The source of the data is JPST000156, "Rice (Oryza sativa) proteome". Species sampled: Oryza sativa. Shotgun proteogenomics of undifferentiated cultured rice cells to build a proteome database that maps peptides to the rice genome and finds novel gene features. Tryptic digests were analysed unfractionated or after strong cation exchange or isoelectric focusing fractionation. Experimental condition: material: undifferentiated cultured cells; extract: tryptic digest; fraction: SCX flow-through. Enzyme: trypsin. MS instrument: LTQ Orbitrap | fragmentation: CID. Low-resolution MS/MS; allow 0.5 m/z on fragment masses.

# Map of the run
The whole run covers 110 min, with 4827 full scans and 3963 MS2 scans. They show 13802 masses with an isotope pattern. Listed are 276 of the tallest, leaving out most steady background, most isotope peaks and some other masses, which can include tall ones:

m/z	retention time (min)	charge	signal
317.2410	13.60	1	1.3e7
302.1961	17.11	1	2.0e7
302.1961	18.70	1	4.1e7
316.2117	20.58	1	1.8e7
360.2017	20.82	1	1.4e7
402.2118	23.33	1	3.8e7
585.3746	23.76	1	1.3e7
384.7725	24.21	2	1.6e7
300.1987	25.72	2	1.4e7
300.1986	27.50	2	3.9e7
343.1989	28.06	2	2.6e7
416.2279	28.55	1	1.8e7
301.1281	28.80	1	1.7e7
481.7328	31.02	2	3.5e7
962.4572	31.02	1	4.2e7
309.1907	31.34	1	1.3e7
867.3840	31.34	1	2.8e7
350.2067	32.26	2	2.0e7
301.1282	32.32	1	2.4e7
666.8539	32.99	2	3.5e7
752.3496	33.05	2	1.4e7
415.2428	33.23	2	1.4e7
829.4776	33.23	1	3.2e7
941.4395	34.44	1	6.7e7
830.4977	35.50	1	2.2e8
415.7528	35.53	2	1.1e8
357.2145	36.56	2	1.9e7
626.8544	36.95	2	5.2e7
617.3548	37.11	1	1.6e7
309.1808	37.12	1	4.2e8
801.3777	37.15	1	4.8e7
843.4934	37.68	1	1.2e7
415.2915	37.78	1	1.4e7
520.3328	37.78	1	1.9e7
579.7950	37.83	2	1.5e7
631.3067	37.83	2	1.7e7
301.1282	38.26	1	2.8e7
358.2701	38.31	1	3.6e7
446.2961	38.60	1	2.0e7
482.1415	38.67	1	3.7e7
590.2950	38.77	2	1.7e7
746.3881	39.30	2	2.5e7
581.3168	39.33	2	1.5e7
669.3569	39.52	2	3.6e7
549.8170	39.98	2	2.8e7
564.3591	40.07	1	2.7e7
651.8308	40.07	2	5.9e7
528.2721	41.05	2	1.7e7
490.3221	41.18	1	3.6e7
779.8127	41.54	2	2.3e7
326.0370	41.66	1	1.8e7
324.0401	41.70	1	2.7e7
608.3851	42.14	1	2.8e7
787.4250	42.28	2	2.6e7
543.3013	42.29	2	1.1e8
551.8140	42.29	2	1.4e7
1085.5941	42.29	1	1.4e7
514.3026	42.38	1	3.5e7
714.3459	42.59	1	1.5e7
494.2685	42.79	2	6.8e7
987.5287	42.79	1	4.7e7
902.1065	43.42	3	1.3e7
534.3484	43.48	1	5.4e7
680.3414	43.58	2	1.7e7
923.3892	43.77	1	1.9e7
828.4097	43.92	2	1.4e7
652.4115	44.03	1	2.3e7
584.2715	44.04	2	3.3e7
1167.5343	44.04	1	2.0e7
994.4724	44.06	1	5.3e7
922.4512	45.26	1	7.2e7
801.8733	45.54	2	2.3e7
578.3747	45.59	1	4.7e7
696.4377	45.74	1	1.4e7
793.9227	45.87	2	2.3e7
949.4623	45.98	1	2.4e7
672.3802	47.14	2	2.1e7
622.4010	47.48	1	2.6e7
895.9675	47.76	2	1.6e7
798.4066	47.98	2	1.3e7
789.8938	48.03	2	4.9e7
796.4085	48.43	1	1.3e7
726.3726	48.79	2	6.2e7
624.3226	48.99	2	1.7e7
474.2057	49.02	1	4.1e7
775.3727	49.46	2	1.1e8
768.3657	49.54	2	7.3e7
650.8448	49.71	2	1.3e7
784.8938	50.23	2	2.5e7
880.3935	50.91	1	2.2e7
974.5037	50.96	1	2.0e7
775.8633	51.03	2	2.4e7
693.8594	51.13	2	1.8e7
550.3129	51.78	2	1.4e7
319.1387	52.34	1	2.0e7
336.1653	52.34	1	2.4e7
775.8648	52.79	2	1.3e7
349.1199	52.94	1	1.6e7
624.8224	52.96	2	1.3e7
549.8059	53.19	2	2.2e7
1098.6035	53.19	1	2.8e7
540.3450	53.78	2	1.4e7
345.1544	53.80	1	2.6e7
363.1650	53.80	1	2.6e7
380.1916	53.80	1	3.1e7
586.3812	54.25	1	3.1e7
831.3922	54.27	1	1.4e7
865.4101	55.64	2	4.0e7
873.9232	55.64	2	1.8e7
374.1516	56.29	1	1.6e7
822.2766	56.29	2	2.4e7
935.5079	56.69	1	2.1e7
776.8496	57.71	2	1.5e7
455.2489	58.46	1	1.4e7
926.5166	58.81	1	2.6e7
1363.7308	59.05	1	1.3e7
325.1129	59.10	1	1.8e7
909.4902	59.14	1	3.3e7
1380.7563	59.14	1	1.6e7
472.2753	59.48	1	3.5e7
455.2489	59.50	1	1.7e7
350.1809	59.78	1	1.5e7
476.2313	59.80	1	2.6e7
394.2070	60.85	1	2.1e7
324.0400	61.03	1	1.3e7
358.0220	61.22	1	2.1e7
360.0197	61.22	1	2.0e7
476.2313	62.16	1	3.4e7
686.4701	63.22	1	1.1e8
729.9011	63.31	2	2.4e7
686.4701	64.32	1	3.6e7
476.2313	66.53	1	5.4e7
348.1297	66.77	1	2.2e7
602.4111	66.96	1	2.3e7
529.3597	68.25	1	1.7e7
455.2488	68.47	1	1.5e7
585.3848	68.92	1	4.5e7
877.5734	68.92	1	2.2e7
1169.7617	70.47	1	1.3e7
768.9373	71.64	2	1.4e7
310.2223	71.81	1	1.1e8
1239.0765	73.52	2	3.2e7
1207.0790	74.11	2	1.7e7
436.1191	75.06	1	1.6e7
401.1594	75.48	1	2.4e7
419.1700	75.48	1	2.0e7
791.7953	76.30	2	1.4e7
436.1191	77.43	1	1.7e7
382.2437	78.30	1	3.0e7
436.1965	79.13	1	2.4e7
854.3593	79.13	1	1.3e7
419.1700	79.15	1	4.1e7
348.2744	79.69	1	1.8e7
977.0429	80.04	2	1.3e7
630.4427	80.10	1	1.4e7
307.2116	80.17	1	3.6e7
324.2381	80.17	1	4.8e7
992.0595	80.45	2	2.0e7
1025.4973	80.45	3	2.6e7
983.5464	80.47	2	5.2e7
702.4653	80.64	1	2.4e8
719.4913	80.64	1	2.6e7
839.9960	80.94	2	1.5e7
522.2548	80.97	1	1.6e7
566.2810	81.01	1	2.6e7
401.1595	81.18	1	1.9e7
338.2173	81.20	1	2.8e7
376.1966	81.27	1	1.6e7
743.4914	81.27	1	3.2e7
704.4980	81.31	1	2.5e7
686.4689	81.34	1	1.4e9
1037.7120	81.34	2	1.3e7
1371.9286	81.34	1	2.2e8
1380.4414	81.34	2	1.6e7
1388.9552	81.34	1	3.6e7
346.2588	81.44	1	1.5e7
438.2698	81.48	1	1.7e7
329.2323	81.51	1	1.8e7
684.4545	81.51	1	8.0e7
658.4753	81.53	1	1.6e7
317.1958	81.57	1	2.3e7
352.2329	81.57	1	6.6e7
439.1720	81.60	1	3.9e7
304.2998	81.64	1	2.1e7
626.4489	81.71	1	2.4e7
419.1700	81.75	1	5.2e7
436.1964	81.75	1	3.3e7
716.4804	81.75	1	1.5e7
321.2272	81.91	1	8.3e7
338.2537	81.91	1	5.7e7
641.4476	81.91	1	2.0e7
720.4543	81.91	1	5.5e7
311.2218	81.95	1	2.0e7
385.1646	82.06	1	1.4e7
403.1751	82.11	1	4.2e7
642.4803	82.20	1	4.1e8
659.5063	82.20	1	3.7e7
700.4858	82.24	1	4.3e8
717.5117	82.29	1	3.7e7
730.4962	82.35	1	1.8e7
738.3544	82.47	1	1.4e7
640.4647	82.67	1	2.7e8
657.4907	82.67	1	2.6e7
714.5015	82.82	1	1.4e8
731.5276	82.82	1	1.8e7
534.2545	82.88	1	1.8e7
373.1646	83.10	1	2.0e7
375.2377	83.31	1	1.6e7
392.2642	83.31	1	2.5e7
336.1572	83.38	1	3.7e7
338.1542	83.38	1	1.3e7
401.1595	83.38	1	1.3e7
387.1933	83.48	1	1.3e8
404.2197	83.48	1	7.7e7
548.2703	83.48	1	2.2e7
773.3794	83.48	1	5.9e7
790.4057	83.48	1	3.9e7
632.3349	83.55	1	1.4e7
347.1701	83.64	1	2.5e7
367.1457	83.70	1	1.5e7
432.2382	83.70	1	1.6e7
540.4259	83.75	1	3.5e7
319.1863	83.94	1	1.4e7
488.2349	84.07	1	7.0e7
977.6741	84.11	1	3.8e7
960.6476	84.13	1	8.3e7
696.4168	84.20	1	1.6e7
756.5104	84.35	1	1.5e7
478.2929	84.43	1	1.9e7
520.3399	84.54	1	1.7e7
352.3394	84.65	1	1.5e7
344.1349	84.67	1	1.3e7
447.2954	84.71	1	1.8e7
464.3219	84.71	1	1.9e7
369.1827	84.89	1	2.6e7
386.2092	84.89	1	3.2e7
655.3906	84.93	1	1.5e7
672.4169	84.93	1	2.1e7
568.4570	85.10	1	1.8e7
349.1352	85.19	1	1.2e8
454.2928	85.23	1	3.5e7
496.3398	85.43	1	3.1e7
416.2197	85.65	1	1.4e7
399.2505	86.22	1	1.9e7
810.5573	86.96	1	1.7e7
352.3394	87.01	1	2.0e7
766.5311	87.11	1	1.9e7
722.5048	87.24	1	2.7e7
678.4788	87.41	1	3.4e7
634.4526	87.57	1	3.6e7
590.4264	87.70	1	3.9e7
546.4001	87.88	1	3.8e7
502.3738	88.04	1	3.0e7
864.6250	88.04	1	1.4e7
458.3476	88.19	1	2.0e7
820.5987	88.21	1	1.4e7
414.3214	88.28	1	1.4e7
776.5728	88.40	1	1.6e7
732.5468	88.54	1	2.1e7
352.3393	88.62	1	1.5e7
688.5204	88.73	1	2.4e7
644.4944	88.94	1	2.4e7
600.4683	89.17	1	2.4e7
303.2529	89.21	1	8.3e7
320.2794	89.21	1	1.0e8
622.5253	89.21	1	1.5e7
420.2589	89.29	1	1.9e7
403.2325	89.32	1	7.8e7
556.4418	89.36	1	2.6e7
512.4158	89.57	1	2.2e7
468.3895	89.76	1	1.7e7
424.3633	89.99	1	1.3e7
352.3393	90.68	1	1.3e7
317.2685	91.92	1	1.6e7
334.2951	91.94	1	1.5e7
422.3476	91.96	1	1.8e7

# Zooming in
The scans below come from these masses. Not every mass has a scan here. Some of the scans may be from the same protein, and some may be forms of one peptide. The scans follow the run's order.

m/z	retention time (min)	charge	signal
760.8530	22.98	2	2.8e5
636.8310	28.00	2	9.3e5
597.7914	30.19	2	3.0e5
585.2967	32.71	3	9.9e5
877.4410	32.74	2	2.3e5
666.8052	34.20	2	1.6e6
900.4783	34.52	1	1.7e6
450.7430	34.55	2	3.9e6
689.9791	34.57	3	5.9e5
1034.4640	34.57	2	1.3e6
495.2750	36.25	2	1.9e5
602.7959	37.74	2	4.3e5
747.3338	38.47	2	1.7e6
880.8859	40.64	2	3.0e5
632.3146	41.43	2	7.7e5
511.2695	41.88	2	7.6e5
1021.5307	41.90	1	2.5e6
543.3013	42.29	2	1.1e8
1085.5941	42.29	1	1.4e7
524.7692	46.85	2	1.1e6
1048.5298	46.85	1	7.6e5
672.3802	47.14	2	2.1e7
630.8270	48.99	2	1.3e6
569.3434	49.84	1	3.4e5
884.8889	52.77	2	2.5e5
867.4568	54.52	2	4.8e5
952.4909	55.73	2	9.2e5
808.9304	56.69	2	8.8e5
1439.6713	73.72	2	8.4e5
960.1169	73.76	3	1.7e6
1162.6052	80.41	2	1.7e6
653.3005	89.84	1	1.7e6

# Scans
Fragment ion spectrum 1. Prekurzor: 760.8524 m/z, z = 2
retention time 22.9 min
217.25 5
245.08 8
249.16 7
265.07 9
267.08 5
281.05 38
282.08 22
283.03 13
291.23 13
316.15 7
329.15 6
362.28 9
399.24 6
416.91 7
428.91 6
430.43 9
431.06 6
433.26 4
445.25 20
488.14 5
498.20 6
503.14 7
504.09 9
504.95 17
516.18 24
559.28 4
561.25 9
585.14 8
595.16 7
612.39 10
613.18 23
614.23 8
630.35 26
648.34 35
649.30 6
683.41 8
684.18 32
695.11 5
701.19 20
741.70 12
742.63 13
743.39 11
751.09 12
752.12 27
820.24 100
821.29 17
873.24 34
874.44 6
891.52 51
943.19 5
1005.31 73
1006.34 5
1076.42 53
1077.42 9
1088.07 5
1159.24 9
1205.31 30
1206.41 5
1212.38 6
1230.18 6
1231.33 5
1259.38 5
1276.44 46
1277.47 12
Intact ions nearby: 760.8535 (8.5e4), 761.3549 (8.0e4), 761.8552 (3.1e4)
Ions assigned:
| m/z | ion |
|---|---|
| 291.23 | y3 +GSK |
| 362.28 | y4 +A |
| 433.26 | y5 +A |
| 504.09 | y6 +A |
| 561.25 | y7 +G |
| 648.34 | y8 +S |
| 820.24 | y10 +GD |
| 891.52 | y11 +A |
| 1005.31 | y12 +N |
| 503.14 | y12²⁺ |
| 1076.42 | y13 +A |
| 1205.31 | y14 +E |
| 1276.44 | y15 +A |
| 245.08 | b2 +PF |
| 316.15 | b3 +A |
| 445.25 | b4 +E |
| 516.18 | b5 +A |
| 701.19 | b7 +NA |
| 873.24 | b9 +GD |
| 1159.24 | b13 |
| 498.20 | b5-H2O |
| 612.39 | b6-H2O |
| 613.18 | b6-NH3 |
| 683.41 | b7-H2O |
| 684.18 | b7-NH3 |
| 943.19 | b10-NH3 |
| 1212.38 | b14-H2O |
| 488.14 | a5 |
| 752.12 | p-H2O²⁺ |
| 614.23 | b6-NH3 isotope |
| 649.30 | y8 isotope |
| 821.29 | y10 isotope |
| 1006.34 | y12 isotope |
| 1077.42 | y13 isotope |
| 1206.41 | y14 isotope |
| 1277.47 | y15 isotope |
Candidates, best first: {"PFAEANAGDSGAAAGSK": "99%"}
Protein: Protein translation factor SUI1 homolog (GOS2, Q0D5W6)

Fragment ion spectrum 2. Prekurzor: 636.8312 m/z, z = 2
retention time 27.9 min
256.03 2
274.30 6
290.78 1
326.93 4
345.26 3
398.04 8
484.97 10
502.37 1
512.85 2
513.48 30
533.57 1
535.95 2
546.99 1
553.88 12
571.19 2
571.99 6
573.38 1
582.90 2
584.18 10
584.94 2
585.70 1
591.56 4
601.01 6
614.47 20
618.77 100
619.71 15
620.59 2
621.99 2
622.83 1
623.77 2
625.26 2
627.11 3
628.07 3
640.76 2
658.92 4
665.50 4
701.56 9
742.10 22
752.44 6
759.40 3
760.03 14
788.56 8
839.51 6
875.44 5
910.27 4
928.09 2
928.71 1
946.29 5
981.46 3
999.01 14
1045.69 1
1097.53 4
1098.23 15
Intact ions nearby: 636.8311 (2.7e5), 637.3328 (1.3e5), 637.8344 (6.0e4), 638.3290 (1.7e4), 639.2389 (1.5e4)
Ions assigned:
| m/z | ion |
|---|---|
| 345.26 | y3 +AVR |
| 614.47 | y6 +TPA |
| 875.44 | y9 +SSS |
| 946.29 | y10 +A |
| 484.97 | b6 |
| 571.99 | b7 +S |
| 658.92 | b8 +S |
| 760.03 | b9 +T |
| 1098.23 | b13 |
| 553.88 | b7-H2O |
| 742.10 | b9-H2O |
| 910.27 | b11-H2O |
| 981.46 | b12-H2O |
Candidates, best first: {"[Acetyl]-AAAAASSSTPAAVR": "99%"}
Protein: Prefoldin-like (OJ1134_F06.22, Q6K3S8)

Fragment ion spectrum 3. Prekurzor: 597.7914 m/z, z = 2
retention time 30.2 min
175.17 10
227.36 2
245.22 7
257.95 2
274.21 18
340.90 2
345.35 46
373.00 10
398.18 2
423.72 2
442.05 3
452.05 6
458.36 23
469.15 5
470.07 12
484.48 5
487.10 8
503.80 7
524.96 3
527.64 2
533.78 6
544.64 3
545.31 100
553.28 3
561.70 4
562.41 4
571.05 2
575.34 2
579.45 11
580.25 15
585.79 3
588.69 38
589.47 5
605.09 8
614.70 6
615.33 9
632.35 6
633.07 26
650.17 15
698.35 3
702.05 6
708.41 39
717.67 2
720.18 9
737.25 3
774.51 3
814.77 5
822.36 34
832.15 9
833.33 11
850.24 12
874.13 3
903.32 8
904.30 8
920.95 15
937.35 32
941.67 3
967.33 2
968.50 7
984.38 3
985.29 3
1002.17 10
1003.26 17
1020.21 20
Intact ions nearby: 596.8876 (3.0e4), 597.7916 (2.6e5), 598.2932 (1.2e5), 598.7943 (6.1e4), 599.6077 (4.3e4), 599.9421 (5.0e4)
Ions assigned:
| m/z | ion |
|---|---|
| 175.17 | y1 +R |
| 274.21 | y2 +V |
| 345.35 | y3 +A |
| 458.36 | y4 +L |
| 545.31 | y5 +S |
| 708.41 | y6 +Y |
| 822.36 | y7 +N |
| 937.35 | y8 +D |
| 533.78 | y9²⁺ +E |
| 257.95 | b3 +AGE |
| 373.00 | b4 +D |
| 487.10 | b5 +N |
| 650.17 | b6 +Y |
| 737.25 | b7 +S |
| 850.24 | b8 +L |
| 1020.21 | b10 +AV |
| 470.07 | b5-NH3 |
| 633.07 | b6-NH3 |
| 720.18 | b7-NH3 |
| 832.15 | b8-H2O |
| 833.33 | b8-NH3 |
| 903.32 | b9-H2O |
| 1003.26 | b10-NH3 |
| 588.69 | p-H2O²⁺ |
Candidates, best first: {"AGEDNYSLAVR": "99%"}
Protein: Uncharacterized protein (OsJ_00036, A2ZNA8)

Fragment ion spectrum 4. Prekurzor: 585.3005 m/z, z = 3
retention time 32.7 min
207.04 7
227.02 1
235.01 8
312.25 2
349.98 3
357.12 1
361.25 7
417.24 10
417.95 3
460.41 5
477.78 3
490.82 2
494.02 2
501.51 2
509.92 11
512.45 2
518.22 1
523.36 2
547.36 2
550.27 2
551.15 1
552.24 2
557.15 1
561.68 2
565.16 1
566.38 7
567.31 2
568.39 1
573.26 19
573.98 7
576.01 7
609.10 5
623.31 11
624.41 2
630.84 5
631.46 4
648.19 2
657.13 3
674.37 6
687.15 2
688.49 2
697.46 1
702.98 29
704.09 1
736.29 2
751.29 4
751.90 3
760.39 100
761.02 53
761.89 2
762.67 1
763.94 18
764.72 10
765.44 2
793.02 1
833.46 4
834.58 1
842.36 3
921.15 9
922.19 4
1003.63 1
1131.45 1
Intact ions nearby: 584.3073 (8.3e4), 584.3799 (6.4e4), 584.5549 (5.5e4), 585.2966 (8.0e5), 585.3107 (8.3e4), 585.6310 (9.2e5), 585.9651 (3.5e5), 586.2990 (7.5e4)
Ions assigned:
| m/z | ion |
|---|---|
| 361.25 | y3 +SVR |
| 460.41 | y4 +V |
| 623.31 | y5 +Y |
| 736.29 | y6 +I |
| 833.46 | y7 +P |
| 417.24 | y7²⁺ |
| 573.26 | y10²⁺ +PSK |
| 630.84 | y11²⁺ +D |
| 674.37 | y12²⁺ +S |
| 702.98 | y13²⁺ +G |
| 760.39 | y14²⁺ +D |
| 235.01 | b2 +AY |
| 349.98 | b3 +D |
| 609.10 | b6 +GSD |
| 921.15 | b9 +PSK |
| 509.92 | b10²⁺ +P |
| 566.38 | b11²⁺ +I |
| 207.04 | a2 |
| 624.41 | y5 isotope |
| 834.58 | y7 isotope |
| 922.19 | b9 isotope |
Candidates, best first: {"AYDGSDPSKPIYVSVR": "90%"}
Protein: Cytochrome b5 heme-binding domain-containing protein (OsJ_08695, B9F3Z5)

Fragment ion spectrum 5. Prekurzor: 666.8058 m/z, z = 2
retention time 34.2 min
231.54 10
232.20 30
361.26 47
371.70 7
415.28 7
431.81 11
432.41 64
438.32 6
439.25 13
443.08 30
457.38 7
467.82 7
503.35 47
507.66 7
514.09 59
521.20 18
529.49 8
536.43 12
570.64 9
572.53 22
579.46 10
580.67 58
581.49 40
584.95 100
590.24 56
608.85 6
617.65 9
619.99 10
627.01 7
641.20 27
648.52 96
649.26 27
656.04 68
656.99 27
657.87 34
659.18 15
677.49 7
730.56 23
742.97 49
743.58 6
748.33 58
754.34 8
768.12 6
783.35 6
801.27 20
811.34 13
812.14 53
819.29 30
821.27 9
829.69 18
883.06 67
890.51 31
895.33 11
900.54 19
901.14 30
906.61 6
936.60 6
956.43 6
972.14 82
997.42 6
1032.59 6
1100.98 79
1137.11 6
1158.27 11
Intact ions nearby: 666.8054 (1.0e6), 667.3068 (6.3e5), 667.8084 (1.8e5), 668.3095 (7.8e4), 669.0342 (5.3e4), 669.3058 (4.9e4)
Ions assigned:
| m/z | ion |
|---|---|
| 232.20 | y2 +GR |
| 361.26 | y3 +E |
| 432.41 | y4 +A |
| 503.35 | y5 +A |
| 590.24 | y6 +S |
| 748.33 | y8 +AS |
| 819.29 | y9 +A |
| 890.51 | y10 +A |
| 443.08 | b4 |
| 514.09 | b5 +A |
| 584.95 | b6 +A |
| 656.04 | b7 +A |
| 901.14 | b10 +SSA |
| 972.14 | b11 +A |
| 1158.27 | b13 +EG |
| 659.18 | y7-H2O |
| 801.27 | y9-H2O |
| 657.87 | p-H2O²⁺ |
| 656.99 | b7 isotope |
Candidates, best first: {"[Acetyl]-AEEAAAASSAAEGR": "99%"}
Protein: Os12g0552500 protein (Os12g0552500, A0A8J8XYA8)

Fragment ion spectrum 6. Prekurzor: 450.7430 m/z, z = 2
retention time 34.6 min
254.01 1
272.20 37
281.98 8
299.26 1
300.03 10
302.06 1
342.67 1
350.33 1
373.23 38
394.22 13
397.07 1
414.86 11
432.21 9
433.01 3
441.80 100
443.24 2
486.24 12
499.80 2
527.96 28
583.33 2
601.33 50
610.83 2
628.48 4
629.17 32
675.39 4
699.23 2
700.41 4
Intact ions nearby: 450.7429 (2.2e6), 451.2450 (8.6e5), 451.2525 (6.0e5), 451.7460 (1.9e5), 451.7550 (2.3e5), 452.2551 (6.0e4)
Ions assigned:
| m/z | ion |
|---|---|
| 373.23 | y3 +TPR |
| 486.24 | y4 +L |
| 601.33 | y5 +D |
| 700.41 | y6 +V |
| 394.22 | y7²⁺ +S |
| 300.03 | b3 +[Acetyl]-ASV |
| 414.86 | b4 +D |
| 527.96 | b5 +L |
| 629.17 | b6 +T |
| 583.33 | y5-H2O |
| 281.98 | b3-H2O |
| 272.20 | y2 or a3 |
| 441.80 | p-H2O²⁺ |
Candidates, best first: {"[Acetyl]-ASVDLTPR": "99%"}
Protein: Os05g0116000 protein (Os05g0116000, Q65XA1)

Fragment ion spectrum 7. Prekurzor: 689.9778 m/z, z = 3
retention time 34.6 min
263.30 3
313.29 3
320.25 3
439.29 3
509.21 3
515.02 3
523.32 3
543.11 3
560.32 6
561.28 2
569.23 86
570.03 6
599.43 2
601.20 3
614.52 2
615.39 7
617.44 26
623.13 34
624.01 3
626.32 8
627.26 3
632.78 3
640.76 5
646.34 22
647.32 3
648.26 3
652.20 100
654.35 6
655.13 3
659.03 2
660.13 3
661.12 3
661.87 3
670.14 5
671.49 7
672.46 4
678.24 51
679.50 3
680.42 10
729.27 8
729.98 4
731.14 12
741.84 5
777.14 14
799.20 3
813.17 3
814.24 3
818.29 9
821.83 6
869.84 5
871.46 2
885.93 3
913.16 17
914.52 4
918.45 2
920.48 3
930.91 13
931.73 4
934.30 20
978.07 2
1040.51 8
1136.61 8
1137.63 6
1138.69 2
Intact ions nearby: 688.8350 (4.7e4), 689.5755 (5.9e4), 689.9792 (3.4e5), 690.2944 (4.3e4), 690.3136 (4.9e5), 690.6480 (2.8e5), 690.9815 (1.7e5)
Ions assigned:
| m/z | ion |
|---|---|
| 615.39 | y7 |
| 729.27 | y8 +N |
| 1040.51 | y11 +PTL |
| 569.23 | y12²⁺ +P |
| 626.32 | y13²⁺ +N |
| 741.84 | y15²⁺ +C[Carbamidomethyl]A |
| 821.83 | y16²⁺ +C[Carbamidomethyl] |
| 885.93 | y17²⁺ +Q |
| 934.30 | y18²⁺ +P |
| 978.07 | y19²⁺ +S |
| 617.44 | y13-H2O²⁺ |
| 913.16 | b8-H2O |
Candidates, best first: {"[Acetyl]-ASPQC[Carbamidomethyl]C[Carbamidomethyl]ANPPTLNPAGGEGK": "99%"}
Protein: Os05g0399100 protein (Os05g0399100, Q0DID5)

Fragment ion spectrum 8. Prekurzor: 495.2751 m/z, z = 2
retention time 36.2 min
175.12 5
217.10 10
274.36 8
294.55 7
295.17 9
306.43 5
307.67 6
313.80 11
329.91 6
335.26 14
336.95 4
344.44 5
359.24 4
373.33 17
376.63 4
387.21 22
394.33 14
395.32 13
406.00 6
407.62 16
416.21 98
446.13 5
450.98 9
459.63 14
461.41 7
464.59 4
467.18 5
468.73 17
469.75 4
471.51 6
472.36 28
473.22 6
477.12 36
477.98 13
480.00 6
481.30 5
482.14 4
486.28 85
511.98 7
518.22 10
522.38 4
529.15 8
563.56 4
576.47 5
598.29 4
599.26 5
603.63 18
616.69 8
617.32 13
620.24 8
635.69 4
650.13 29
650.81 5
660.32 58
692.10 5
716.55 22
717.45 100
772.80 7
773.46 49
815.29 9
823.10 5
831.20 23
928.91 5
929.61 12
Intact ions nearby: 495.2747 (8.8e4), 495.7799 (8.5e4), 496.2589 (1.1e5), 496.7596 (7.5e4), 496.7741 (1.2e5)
Ions assigned:
| m/z | ion |
|---|---|
| 175.12 | y1 +R |
| 373.33 | y3 +VV |
| 472.36 | y4 +V |
| 660.32 | y6 +GM |
| 773.46 | y7 +I |
| 217.10 | b2 +TD |
| 387.21 | b4 +IG |
| 518.22 | b5 +M |
| 617.32 | b6 +V |
| 599.26 | b6-H2O |
| 359.24 | a4 |
| 486.28 | p-H2O²⁺ |
| 473.22 | y4 isotope |
Candidates, best first: {"TDIGMVVVR": "99%"}
Protein: Small nuclear ribonucleoprotein G (Os03g0410900, A3AJ10)

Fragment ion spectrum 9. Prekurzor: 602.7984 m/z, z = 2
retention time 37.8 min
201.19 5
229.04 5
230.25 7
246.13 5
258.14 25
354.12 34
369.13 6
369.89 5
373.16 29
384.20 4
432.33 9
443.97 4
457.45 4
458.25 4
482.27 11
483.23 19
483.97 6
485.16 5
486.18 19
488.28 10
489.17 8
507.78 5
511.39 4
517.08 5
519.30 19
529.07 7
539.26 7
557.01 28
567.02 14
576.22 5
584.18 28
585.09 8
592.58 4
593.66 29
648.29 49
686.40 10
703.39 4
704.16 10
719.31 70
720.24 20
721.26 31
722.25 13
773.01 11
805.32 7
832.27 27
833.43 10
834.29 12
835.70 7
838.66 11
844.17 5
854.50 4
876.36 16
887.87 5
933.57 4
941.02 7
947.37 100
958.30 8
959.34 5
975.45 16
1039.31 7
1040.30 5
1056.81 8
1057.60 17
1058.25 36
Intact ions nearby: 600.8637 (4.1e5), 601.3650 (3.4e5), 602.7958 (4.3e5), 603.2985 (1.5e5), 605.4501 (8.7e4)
Ions assigned:
| m/z | ion |
|---|---|
| 246.13 | y2 +VK |
| 432.33 | y4 +DA |
| 519.30 | y5 +S |
| 648.29 | y6 +E |
| 719.31 | y7 +A |
| 832.27 | y8 +L |
| 947.37 | y9 +D |
| 258.14 | b2 +AW |
| 373.16 | b3 +D |
| 486.18 | b4 +L |
| 557.01 | b5 +A |
| 686.40 | b6 +E |
| 1058.25 | b10 |
| 229.04 | y2-NH3 |
| 539.26 | b5-H2O |
| 230.25 | a2 |
| 593.66 | p-H2O²⁺ |
| 720.24 | y7 isotope |
| 833.43 | y8 isotope |
Candidates, best first: {"AWDLAESDAVK": "99%"}
Protein: Os05g0116000 protein (Os05g0116000, Q65XA1)

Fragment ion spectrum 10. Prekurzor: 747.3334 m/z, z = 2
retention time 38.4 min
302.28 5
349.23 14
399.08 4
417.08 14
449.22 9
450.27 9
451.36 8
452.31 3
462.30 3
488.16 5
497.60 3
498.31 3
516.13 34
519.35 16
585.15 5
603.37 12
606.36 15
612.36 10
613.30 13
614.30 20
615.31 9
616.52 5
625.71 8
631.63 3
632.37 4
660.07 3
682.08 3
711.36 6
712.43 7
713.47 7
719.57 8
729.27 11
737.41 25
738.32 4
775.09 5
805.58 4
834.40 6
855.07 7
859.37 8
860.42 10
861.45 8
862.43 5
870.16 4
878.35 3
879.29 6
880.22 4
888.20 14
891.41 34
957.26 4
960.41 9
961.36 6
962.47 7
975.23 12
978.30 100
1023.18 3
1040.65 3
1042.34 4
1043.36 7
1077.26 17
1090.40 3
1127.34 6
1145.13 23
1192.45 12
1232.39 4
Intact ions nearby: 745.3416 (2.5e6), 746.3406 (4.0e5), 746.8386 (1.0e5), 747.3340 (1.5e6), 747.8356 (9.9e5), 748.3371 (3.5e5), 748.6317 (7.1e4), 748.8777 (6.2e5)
Ions assigned:
| m/z | ion |
|---|---|
| 349.23 | y3 +SDK |
| 462.30 | y4 +L |
| 519.35 | y5 +G |
| 606.36 | y6 +S |
| 719.57 | y7 +L |
| 834.40 | y8 +D |
| 891.41 | y9 +G |
| 978.30 | y10 +S |
| 1077.26 | y11 +V |
| 1192.45 | y12 +D |
| 417.08 | b4 |
| 516.13 | b5 +V |
| 603.37 | b6 +S |
| 660.07 | b7 +G |
| 775.09 | b8 +D |
| 888.20 | b9 +L |
| 975.23 | b10 +S |
| 1232.39 | b13 +GLS |
| 960.41 | y10-H2O |
| 399.08 | b4-H2O |
| 498.31 | b5-H2O |
| 585.15 | b6-H2O |
| 870.16 | b9-H2O |
| 957.26 | b10-H2O |
| 1127.34 | b12-H2O |
| 488.16 | a5 |
Candidates, best first: {"DDADVSGDLSGLSDK": "99%"}
Protein: Cytochrome b5 heme-binding domain-containing protein (OsJ_08695, B9F3Z5)

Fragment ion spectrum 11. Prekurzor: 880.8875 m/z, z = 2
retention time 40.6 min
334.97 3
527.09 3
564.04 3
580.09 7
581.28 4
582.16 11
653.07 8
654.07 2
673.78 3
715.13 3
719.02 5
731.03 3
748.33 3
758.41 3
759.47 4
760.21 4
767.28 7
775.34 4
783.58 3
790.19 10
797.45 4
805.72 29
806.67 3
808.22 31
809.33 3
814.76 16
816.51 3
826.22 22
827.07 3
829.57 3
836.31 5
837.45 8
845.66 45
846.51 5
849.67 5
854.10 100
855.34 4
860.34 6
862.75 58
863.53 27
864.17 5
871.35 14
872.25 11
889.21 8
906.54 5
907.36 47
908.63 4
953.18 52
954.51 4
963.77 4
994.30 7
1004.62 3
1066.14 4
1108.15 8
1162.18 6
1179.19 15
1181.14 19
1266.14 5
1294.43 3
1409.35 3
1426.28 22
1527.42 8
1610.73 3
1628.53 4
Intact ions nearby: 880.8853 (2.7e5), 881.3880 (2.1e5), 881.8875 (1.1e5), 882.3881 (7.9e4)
Ions assigned:
| m/z | ion |
|---|---|
| 334.97 | y3 +TTN |
| 582.16 | y5 +SC[Carbamidomethyl] |
| 653.07 | y6 +A |
| 767.28 | y7 +N |
| 854.10 | y8 +S |
| 953.18 | y9 +V |
| 1181.14 | y11 +DI |
| 1294.43 | y12 +I |
| 580.09 | b5 |
| 808.22 | b7 +DI |
| 907.36 | b8 +V |
| 994.30 | b9 +S |
| 1108.15 | b10 +N |
| 1179.19 | b11 +A |
| 1426.28 | b13 +SC[Carbamidomethyl] |
| 1527.42 | b14 +T |
| 1628.53 | b15 +T |
| 564.04 | y5-H2O |
| 790.19 | b7-H2O |
| 889.21 | b8-H2O |
| 654.07 | y6 isotope |
| 809.33 | b7 isotope |
Candidates, best first: {"YTSDIDIVSNASC[Carbamidomethyl]TTN": "99%"}
Protein: Glyceraldehyde-3-phosphate dehydrogenase 1, cytosolic (GAPC1, Q0J8A4)

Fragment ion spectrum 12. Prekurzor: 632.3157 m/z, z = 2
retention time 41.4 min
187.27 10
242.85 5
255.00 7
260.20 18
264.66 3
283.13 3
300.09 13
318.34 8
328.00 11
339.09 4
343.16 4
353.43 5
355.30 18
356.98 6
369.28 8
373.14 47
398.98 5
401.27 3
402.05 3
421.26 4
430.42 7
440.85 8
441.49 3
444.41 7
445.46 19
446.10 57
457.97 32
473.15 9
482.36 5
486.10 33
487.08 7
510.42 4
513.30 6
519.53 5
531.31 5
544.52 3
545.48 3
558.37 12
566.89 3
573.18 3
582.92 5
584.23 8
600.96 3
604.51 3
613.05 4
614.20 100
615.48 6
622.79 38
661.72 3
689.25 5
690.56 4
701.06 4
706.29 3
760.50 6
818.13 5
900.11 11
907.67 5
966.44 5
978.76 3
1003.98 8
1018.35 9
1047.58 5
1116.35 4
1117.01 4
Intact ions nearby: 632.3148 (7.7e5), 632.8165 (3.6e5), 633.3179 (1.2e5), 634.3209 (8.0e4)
Ions assigned: no assignments
Candidates, best first: no reliable match

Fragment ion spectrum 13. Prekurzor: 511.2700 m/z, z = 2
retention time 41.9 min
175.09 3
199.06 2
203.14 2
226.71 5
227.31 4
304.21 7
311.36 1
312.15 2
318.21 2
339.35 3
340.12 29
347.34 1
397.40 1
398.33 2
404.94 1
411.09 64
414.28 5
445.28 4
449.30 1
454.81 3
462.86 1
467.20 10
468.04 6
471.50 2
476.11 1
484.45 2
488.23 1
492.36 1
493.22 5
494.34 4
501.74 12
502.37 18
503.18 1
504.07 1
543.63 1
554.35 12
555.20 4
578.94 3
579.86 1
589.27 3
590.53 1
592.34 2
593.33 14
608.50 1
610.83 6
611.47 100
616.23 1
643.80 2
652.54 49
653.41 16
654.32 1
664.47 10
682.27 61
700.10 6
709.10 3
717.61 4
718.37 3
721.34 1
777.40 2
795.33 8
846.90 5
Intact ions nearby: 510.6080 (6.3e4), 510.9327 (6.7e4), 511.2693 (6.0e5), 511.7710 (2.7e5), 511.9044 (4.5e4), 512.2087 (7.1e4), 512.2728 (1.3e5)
Ions assigned:
| m/z | ion |
|---|---|
| 175.09 | y1 +R |
| 304.21 | y2 +E |
| 467.20 | y3 +Y |
| 554.35 | y4 +S |
| 611.47 | y5 +G |
| 682.27 | y6 +A |
| 795.33 | y7 +I |
| 398.33 | y7²⁺ |
| 454.81 | y8²⁺ +L |
| 340.12 | b3 +[Acetyl]-ALI |
| 411.09 | b4 +A |
| 593.33 | y5-H2O |
| 199.06 | a2 |
| 312.15 | a3 |
| 502.37 | p-H2O²⁺ |
Candidates, best first: {"[Acetyl]-ALIAGSYER": "99%"}
Protein: Uncharacterized protein (OsJ_36880, A3CJG4)

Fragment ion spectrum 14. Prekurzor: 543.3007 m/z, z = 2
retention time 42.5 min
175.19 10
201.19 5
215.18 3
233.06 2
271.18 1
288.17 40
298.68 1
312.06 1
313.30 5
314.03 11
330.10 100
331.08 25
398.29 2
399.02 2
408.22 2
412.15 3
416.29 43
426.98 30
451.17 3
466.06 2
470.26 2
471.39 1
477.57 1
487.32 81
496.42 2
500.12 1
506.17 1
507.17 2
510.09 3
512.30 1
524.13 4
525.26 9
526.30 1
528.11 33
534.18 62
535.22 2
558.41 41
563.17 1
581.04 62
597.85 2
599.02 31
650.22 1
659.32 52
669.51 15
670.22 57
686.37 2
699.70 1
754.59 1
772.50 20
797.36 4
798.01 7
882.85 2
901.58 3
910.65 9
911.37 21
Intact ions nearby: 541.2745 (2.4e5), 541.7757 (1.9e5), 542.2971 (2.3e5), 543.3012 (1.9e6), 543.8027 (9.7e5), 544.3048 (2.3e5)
Ions assigned:
| m/z | ion |
|---|---|
| 175.19 | y1 +R |
| 288.17 | y2 +L |
| 416.29 | y3 +Q |
| 487.32 | y4 +A |
| 558.41 | y5 +A |
| 659.32 | y6 +T |
| 330.10 | y6²⁺ |
| 772.50 | y7 +L |
| 901.58 | y8 +E |
| 451.17 | y8²⁺ |
| 314.03 | b3 +[Acetyl]-AAE |
| 426.98 | b4 +L |
| 528.11 | b5 +T |
| 599.02 | b6 +A |
| 670.22 | b7 +A |
| 911.37 | b9 +QL |
| 510.09 | b5-H2O |
| 534.18 | p-H2O²⁺ |
Candidates, best first: {"[Acetyl]-AAELTAAQLR": "99%"}
Protein: Cytochrome b5 heme-binding domain-containing protein (OsJ_08695, B9F3Z5)

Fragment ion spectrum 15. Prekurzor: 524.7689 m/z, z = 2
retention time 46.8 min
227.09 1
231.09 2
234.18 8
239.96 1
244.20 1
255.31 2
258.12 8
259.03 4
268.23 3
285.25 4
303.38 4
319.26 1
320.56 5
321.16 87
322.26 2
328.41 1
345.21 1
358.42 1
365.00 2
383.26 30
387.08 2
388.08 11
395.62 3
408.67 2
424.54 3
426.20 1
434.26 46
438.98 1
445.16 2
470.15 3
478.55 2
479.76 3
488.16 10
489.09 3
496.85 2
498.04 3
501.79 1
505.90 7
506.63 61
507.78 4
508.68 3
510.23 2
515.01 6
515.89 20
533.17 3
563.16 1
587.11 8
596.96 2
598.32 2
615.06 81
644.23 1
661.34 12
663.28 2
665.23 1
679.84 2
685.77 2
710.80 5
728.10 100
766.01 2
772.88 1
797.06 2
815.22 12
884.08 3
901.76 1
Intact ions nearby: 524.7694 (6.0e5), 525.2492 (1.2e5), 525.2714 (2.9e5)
Ions assigned:
| m/z | ion |
|---|---|
| 234.18 | y2 +SK |
| 321.16 | y3 +S |
| 434.26 | y4 +L |
| 533.17 | y5 +V |
| 661.34 | y6 +Q |
| 395.62 | y7²⁺ +E |
| 388.08 | b3 +[Gln->pyro-Glu]-QFE |
| 615.06 | b5 +QV |
| 728.10 | b6 +L |
| 815.22 | b7 +S |
| 258.12 | y5-H2O²⁺ |
| 498.04 | b4-H2O |
| 598.32 | b5-NH3 |
| 231.09 | a2 |
| 488.16 | a4 |
| 515.89 | p-H2O²⁺ |
Candidates, best first: {"[Gln->pyro-Glu]-QFEQVLSSK": "99%"}
Protein: Os05g0399100 protein (Os05g0399100, Q0DID5)

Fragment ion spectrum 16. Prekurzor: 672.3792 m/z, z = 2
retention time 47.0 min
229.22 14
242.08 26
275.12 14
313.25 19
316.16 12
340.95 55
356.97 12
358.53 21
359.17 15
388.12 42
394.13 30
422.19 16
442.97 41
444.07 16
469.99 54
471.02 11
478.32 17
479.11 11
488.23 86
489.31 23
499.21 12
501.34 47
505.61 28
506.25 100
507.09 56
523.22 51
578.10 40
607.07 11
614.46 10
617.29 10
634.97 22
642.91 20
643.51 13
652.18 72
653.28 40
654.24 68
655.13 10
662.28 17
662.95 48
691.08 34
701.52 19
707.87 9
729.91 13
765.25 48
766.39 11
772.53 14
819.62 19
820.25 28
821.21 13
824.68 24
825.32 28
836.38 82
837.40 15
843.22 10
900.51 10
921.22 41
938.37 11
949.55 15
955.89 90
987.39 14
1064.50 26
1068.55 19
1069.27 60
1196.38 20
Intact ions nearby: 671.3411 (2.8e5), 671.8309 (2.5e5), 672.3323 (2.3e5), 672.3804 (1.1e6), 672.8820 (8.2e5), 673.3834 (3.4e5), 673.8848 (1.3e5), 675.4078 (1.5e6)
Ions assigned:
| m/z | ion |
|---|---|
| 275.12 | y2 +QK |
| 388.12 | y3 +L |
| 501.34 | y4 +L |
| 614.46 | y5 +L |
| 701.52 | y6 +S |
| 772.53 | y7 +A |
| 900.51 | y8 +Q |
| 987.39 | y9 +S |
| 356.97 | b4 |
| 843.22 | b9 |
| 1069.27 | b11 +LL |
| 825.32 | b9-H2O |
| 938.37 | b10-H2O |
| 662.95 | p-H2O²⁺ |
Candidates, best first: {"[Acetyl]-ATAASQASLLLQK": "99%"}
Protein: E2 ubiquitin-conjugating enzyme (Os05g0460200, B9FJH9)

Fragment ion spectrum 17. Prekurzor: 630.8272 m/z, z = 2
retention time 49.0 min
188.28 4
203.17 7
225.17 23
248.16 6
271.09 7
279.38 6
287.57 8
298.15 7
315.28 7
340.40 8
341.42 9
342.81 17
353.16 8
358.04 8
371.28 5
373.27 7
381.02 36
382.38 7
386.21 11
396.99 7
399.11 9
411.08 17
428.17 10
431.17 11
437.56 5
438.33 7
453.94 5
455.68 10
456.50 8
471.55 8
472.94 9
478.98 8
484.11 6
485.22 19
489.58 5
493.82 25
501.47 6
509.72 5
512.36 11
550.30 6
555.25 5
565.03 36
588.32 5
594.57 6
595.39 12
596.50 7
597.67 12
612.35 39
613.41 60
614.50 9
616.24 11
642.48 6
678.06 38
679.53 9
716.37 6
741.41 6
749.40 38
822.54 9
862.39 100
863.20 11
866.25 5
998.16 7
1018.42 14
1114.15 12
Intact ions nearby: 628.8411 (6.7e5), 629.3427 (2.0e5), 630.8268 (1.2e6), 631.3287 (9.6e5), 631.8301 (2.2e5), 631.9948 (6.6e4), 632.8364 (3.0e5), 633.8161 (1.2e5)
Ions assigned:
| m/z | ion |
|---|---|
| 248.16 | y2 +TK |
| 678.06 | y5 +DWE |
| 749.40 | y6 +A |
| 862.39 | y7 +L |
| 1018.42 | y9 +GV |
| 509.72 | y9²⁺ |
| 399.11 | b4 |
| 512.36 | b5 +L |
| 225.17 | b2-H2O |
| 381.02 | b4-H2O |
| 866.25 | b8-H2O |
| 371.28 | a4 |
| 555.25 | a6 |
| 863.20 | y7 isotope |
Candidates, best first: {"ELGVLADWETK": "99%"}
Protein: Cytochrome b5 heme-binding domain-containing protein (OsJ_08695, B9F3Z5)

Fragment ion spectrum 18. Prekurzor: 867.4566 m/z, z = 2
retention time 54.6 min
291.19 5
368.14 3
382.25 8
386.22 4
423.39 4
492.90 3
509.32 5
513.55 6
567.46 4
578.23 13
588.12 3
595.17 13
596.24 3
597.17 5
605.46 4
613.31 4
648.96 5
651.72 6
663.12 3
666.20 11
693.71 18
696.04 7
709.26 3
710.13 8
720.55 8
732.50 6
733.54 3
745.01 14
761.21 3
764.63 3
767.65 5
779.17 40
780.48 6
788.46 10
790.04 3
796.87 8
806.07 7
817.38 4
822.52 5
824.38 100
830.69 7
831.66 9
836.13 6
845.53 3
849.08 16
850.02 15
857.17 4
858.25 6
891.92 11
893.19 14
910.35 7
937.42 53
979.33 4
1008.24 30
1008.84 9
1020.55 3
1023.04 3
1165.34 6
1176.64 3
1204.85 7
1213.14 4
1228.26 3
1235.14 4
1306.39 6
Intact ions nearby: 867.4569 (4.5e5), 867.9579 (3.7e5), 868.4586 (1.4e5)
Ions assigned:
| m/z | ion |
|---|---|
| 291.19 | y3 +SGK |
| 824.38 | y8 |
| 937.42 | y9 +L |
| 1008.24 | y10 +A |
| 613.31 | b7 |
| 710.13 | y7-NH3 |
| 595.17 | b7-H2O |
| 780.48 | b9-NH3 |
Candidates, best first: {"LSLNAGGLALPSFSDSGK": "99%"}
Protein: Os05g0116000 protein (Os05g0116000, Q65XA1)

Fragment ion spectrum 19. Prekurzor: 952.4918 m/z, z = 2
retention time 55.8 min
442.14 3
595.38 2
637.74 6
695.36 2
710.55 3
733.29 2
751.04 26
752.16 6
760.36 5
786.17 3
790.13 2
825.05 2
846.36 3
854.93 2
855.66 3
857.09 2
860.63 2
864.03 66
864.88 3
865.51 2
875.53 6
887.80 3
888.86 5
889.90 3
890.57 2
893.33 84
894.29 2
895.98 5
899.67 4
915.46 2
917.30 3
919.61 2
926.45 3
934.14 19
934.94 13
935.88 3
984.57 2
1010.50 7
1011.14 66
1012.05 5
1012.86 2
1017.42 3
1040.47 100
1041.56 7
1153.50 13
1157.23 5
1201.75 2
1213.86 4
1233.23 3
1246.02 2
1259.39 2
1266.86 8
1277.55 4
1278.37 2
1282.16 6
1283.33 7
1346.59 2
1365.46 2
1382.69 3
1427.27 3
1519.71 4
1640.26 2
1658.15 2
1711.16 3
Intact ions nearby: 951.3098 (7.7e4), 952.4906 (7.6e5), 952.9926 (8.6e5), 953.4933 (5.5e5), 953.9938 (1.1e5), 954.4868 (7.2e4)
Ions assigned:
| m/z | ion |
|---|---|
| 893.33 | y9 |
| 1040.47 | y10 +F |
| 1153.50 | y11 +L |
| 1519.71 | y15 |
| 760.36 | y15²⁺ |
| 895.98 | y18²⁺ +AAE |
| 442.14 | b5 |
| 751.04 | b8 +PVL |
| 1011.14 | b10 +LF |
| 733.29 | b8-H2O |
| 846.36 | b9-H2O |
| 752.16 | b8 isotope |
| 894.29 | y9 isotope |
| 1012.05 | b10 isotope |
| 1041.56 | y10 isotope |
Candidates, best first: {"[Acetyl]-AAAEGPVLLFPSTSSTSAR": "99%"}
Protein: Eukaryotic translation initiation factor 3 subunit F (Os05g0104800, A0A0P0WH82)

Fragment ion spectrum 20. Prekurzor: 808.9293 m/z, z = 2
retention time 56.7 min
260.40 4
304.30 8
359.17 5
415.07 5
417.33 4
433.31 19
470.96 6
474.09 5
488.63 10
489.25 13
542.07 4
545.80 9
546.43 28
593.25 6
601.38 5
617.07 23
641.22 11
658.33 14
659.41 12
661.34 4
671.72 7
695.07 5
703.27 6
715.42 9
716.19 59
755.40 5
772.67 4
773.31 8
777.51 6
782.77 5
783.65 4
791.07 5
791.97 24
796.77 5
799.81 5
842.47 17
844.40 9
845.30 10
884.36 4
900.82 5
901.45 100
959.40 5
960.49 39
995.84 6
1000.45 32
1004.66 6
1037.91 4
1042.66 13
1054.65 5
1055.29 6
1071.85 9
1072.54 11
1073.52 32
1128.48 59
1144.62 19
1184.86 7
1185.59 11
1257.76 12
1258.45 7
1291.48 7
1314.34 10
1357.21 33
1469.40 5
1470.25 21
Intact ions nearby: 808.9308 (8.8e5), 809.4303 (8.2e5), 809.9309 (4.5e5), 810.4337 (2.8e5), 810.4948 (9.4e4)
Ions assigned:
| m/z | ion |
|---|---|
| 359.17 | y3 +VLK |
| 601.38 | y5 +EL |
| 715.42 | y6 +N |
| 844.40 | y7 +E |
| 901.45 | y8 +G |
| 1000.45 | y9 +V |
| 1128.48 | y10 +Q |
| 671.72 | y12²⁺ +TI |
| 489.25 | b4 |
| 617.07 | b5 +Q |
| 716.19 | b6 +V |
| 773.31 | b7 +G |
| 1258.45 | b11 |
| 470.96 | b4-H2O |
| 755.40 | b7-H2O |
| 799.81 | p-H2O²⁺ |
Candidates, best first: {"[Gln->pyro-Glu]-QYTIQVGENELVLK": "99%"}
Protein: Prefoldin-like (OJ1134_F06.22, Q6K3S8)

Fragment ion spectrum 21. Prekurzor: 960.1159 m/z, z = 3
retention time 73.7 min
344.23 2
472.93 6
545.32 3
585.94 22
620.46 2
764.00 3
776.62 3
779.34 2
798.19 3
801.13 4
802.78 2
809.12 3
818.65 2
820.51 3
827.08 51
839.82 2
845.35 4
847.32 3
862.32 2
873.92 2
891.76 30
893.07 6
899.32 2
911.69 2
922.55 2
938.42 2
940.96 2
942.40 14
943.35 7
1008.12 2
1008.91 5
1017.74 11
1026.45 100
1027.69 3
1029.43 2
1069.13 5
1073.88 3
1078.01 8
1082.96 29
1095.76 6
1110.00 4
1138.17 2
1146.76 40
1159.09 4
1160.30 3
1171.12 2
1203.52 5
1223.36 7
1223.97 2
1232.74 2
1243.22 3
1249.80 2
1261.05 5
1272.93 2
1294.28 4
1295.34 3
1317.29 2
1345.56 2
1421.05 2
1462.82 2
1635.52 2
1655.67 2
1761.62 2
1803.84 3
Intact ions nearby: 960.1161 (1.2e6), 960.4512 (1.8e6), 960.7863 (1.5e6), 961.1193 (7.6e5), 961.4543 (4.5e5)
Ions assigned:
| m/z | ion |
|---|---|
| 1635.52 | y18 |
| 891.76 | y19²⁺ +F |
| 1026.45 | y22²⁺ +PTA |
| 1082.96 | y23²⁺ +I |
| 1146.76 | y24²⁺ +Q |
| 1203.52 | y25²⁺ +I |
| 1261.05 | y26²⁺ +D |
| 1317.29 | y27²⁺ +L |
| 472.93 | b4 |
| 585.94 | b5 +I |
| 827.08 | b7 +QI |
| 1243.22 | b11 |
| 1223.36 | b24²⁺ |
| 1294.28 | b26²⁺ +AA |
| 1073.88 | y23-H2O²⁺ |
| 1017.74 | y22-NH3²⁺ or y22-H2O²⁺ |
Candidates, best first: {"[Acetyl]-SDLDIQIPTAFDPFAEANAGDSGAAAGSK": "90%"}
Protein: Protein translation factor SUI1 homolog (GOS2, Q0D5W6)

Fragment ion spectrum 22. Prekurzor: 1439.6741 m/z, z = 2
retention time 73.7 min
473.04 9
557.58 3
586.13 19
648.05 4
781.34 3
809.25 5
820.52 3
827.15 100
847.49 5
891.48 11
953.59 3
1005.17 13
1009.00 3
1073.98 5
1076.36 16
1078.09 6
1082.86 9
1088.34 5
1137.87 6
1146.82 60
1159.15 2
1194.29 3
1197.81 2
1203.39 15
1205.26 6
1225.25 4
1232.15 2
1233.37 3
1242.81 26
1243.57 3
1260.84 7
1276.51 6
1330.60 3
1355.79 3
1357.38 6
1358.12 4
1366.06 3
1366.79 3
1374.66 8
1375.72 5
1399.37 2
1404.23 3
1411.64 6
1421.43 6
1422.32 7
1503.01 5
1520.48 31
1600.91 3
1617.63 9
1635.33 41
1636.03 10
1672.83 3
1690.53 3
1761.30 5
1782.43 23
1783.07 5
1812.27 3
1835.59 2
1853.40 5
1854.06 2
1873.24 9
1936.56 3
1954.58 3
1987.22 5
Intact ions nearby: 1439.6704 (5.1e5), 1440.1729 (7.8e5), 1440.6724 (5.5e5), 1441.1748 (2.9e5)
Same neutral mass as scan 21, at another charge and at about the same time. Shared peaks include that scan's b4, b5, b7, y18, y23²⁺, y24²⁺, y25²⁺ and y26²⁺.
Ions assigned:
| m/z | ion |
|---|---|
| 648.05 | y8 |
| 891.48 | y11 +AGD |
| 1005.17 | y12 +N |
| 1076.36 | y13 +A |
| 1205.26 | y14 +E |
| 1276.51 | y15 +A |
| 1520.48 | y17 +PF |
| 1635.33 | y18 +D |
| 1782.43 | y19 +F |
| 1954.58 | y21 +TA |
| 1082.86 | y23²⁺ +IP |
| 1146.82 | y24²⁺ +Q |
| 1203.39 | y25²⁺ +I |
| 1260.84 | y26²⁺ +D |
| 473.04 | b4 |
| 586.13 | b5 +I |
| 827.15 | b7 +QI |
| 1617.63 | y18-H2O |
| 1835.59 | y20-H2O |
| 1936.56 | y21-H2O |
| 809.25 | b7-H2O |
| 1330.60 | a12 |
Candidates, best first: {"[Acetyl]-SDLDIQIPTAFDPFAEANAGDSGAAAGSK": "99%"}
Protein: Protein translation factor SUI1 homolog (GOS2, Q0D5W6)

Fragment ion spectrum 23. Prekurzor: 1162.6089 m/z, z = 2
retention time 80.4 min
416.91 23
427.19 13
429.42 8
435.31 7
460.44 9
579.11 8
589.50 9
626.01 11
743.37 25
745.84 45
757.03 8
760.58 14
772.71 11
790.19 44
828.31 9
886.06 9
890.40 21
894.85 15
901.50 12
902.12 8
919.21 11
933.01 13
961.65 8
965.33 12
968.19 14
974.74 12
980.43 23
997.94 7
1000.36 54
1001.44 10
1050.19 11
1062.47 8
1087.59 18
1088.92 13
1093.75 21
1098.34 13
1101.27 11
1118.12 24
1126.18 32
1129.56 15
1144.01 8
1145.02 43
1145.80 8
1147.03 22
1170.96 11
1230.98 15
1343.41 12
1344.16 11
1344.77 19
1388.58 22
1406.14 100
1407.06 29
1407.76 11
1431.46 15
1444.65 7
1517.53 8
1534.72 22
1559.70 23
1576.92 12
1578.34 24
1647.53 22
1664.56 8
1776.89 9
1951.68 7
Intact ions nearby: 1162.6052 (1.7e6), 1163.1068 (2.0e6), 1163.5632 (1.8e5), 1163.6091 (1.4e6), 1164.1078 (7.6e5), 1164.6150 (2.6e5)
Ions assigned:
| m/z | ion |
|---|---|
| 980.43 | y8 |
| 1093.75 | y9 +L |
| 1534.72 | y13 |
| 1776.89 | y15 +EI |
| 1062.47 | y18²⁺ +SFL |
| 435.31 | b4 |
| 790.19 | b7 +LEI |
| 1344.77 | b12 |
| 1431.46 | b13 +S |
| 1951.68 | b17 |
| 1388.58 | y12-H2O |
| 1517.53 | y13-NH3 |
| 416.91 | b4-H2O |
| 901.50 | b8-NH3 |
| 890.40 | a8 |
Candidates, best first: {"[Acetyl]-SASFLEIQPSELSFPFELLK": "99%"}
Protein: Os08g0155100 protein (Os08g0155100, Q6ZJR5)

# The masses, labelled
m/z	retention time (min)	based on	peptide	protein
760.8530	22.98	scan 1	PFAEANAGDSGAAAGSK	GOS2
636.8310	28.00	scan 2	[Acetyl]-AAAAASSSTPAAVR	Prefoldin-like (Q6K3S8)
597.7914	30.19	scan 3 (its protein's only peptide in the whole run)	AGEDNYSLAVR	Uncharacterized protein (A2ZNA8) (rests on one peptide)
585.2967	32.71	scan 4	AYDGSDPSKPIYVSVR	Cytochrome b5 heme-binding domain-containing protein (B9F3Z5)
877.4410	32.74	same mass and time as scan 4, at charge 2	AYDGSDPSKPIYVSVR	Cytochrome b5 heme-binding domain-containing protein (B9F3Z5)
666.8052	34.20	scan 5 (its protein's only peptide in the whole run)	[Acetyl]-AEEAAAASSAAEGR	Os12g0552500 protein (A0A8J8XYA8) (rests on one peptide)
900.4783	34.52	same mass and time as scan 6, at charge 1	[Acetyl]-ASVDLTPR	Os05g0116000 protein (Q65XA1)
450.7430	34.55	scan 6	[Acetyl]-ASVDLTPR	Os05g0116000 protein (Q65XA1)
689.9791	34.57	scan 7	[Acetyl]-ASPQC[Carbamidomethyl]C[Carbamidomethyl]ANPPTLNPAGGEGK	Os05g0399100 protein (Q0DID5)
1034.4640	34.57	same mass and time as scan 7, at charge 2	[Acetyl]-ASPQC[Carbamidomethyl]C[Carbamidomethyl]ANPPTLNPAGGEGK	Os05g0399100 protein (Q0DID5)
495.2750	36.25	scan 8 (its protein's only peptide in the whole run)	TDIGMVVVR	Small nuclear ribonucleoprotein G (A3AJ10) (rests on one peptide)
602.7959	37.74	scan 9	AWDLAESDAVK	Os05g0116000 protein (Q65XA1)
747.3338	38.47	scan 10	DDADVSGDLSGLSDK	Cytochrome b5 heme-binding domain-containing protein (B9F3Z5)
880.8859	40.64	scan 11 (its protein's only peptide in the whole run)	YTSDIDIVSNASC[Carbamidomethyl]TTN	GAPC1 (rests on one peptide)
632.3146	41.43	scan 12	unlabelled	-
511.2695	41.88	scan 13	[Acetyl]-ALIAGSYER	Uncharacterized protein (A3CJG4)
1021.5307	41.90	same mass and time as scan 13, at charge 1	[Acetyl]-ALIAGSYER	Uncharacterized protein (A3CJG4)
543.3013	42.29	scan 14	[Acetyl]-AAELTAAQLR	Cytochrome b5 heme-binding domain-containing protein (B9F3Z5)
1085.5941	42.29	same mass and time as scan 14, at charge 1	[Acetyl]-AAELTAAQLR	Cytochrome b5 heme-binding domain-containing protein (B9F3Z5)
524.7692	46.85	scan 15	[Gln->pyro-Glu]-QFEQVLSSK	Os05g0399100 protein (Q0DID5)
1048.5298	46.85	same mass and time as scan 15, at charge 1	[Gln->pyro-Glu]-QFEQVLSSK	Os05g0399100 protein (Q0DID5)
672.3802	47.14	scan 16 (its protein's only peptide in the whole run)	[Acetyl]-ATAASQASLLLQK	E2 ubiquitin-conjugating enzyme (B9FJH9) (rests on one peptide)
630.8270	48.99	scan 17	ELGVLADWETK	Cytochrome b5 heme-binding domain-containing protein (B9F3Z5)
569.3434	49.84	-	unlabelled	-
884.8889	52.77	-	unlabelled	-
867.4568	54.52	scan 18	LSLNAGGLALPSFSDSGK	Os05g0116000 protein (Q65XA1)
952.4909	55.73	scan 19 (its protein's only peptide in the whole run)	[Acetyl]-AAAEGPVLLFPSTSSTSAR	Eukaryotic translation initiation factor 3 subunit F (A0A0P0WH82) (rests on one peptide)
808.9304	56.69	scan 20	[Gln->pyro-Glu]-QYTIQVGENELVLK	Prefoldin-like (Q6K3S8)
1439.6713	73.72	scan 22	[Acetyl]-SDLDIQIPTAFDPFAEANAGDSGAAAGSK	GOS2
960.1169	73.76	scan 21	[Acetyl]-SDLDIQIPTAFDPFAEANAGDSGAAAGSK	GOS2
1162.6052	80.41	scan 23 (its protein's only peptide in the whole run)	[Acetyl]-SASFLEIQPSELSFPFELLK	Os08g0155100 protein (Q6ZJR5) (rests on one peptide)
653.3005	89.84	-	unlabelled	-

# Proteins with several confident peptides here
- Scans 1, 21 and 22: 2 peptides of Protein translation factor SUI1 homolog (GOS2, Q0D5W6). These scans cover residues 2-30 of its 115 residues.
- Scans 2 and 20: 2 peptides of Prefoldin-like (OJ1134_F06.22, Q6K3S8). These scans cover residues 2-15 and 44-57 of its 134 residues.
- Scans 4, 10, 14 and 17: 4 peptides of Cytochrome b5 heme-binding domain-containing protein (OsJ_08695, B9F3Z5). These scans cover residues 2-27 and 64-89 of its 111 residues.
- Scans 6, 9 and 18: 3 peptides of Os05g0116000 protein (Os05g0116000, Q65XA1). These scans cover residues 2-9, 43-60 and 152-162 of its 359 residues.
- Scans 7 and 15: 2 peptides of Os05g0399100 protein (Os05g0399100, Q0DID5). These scans cover residues 46-65 and 228-236 of its 284 residues.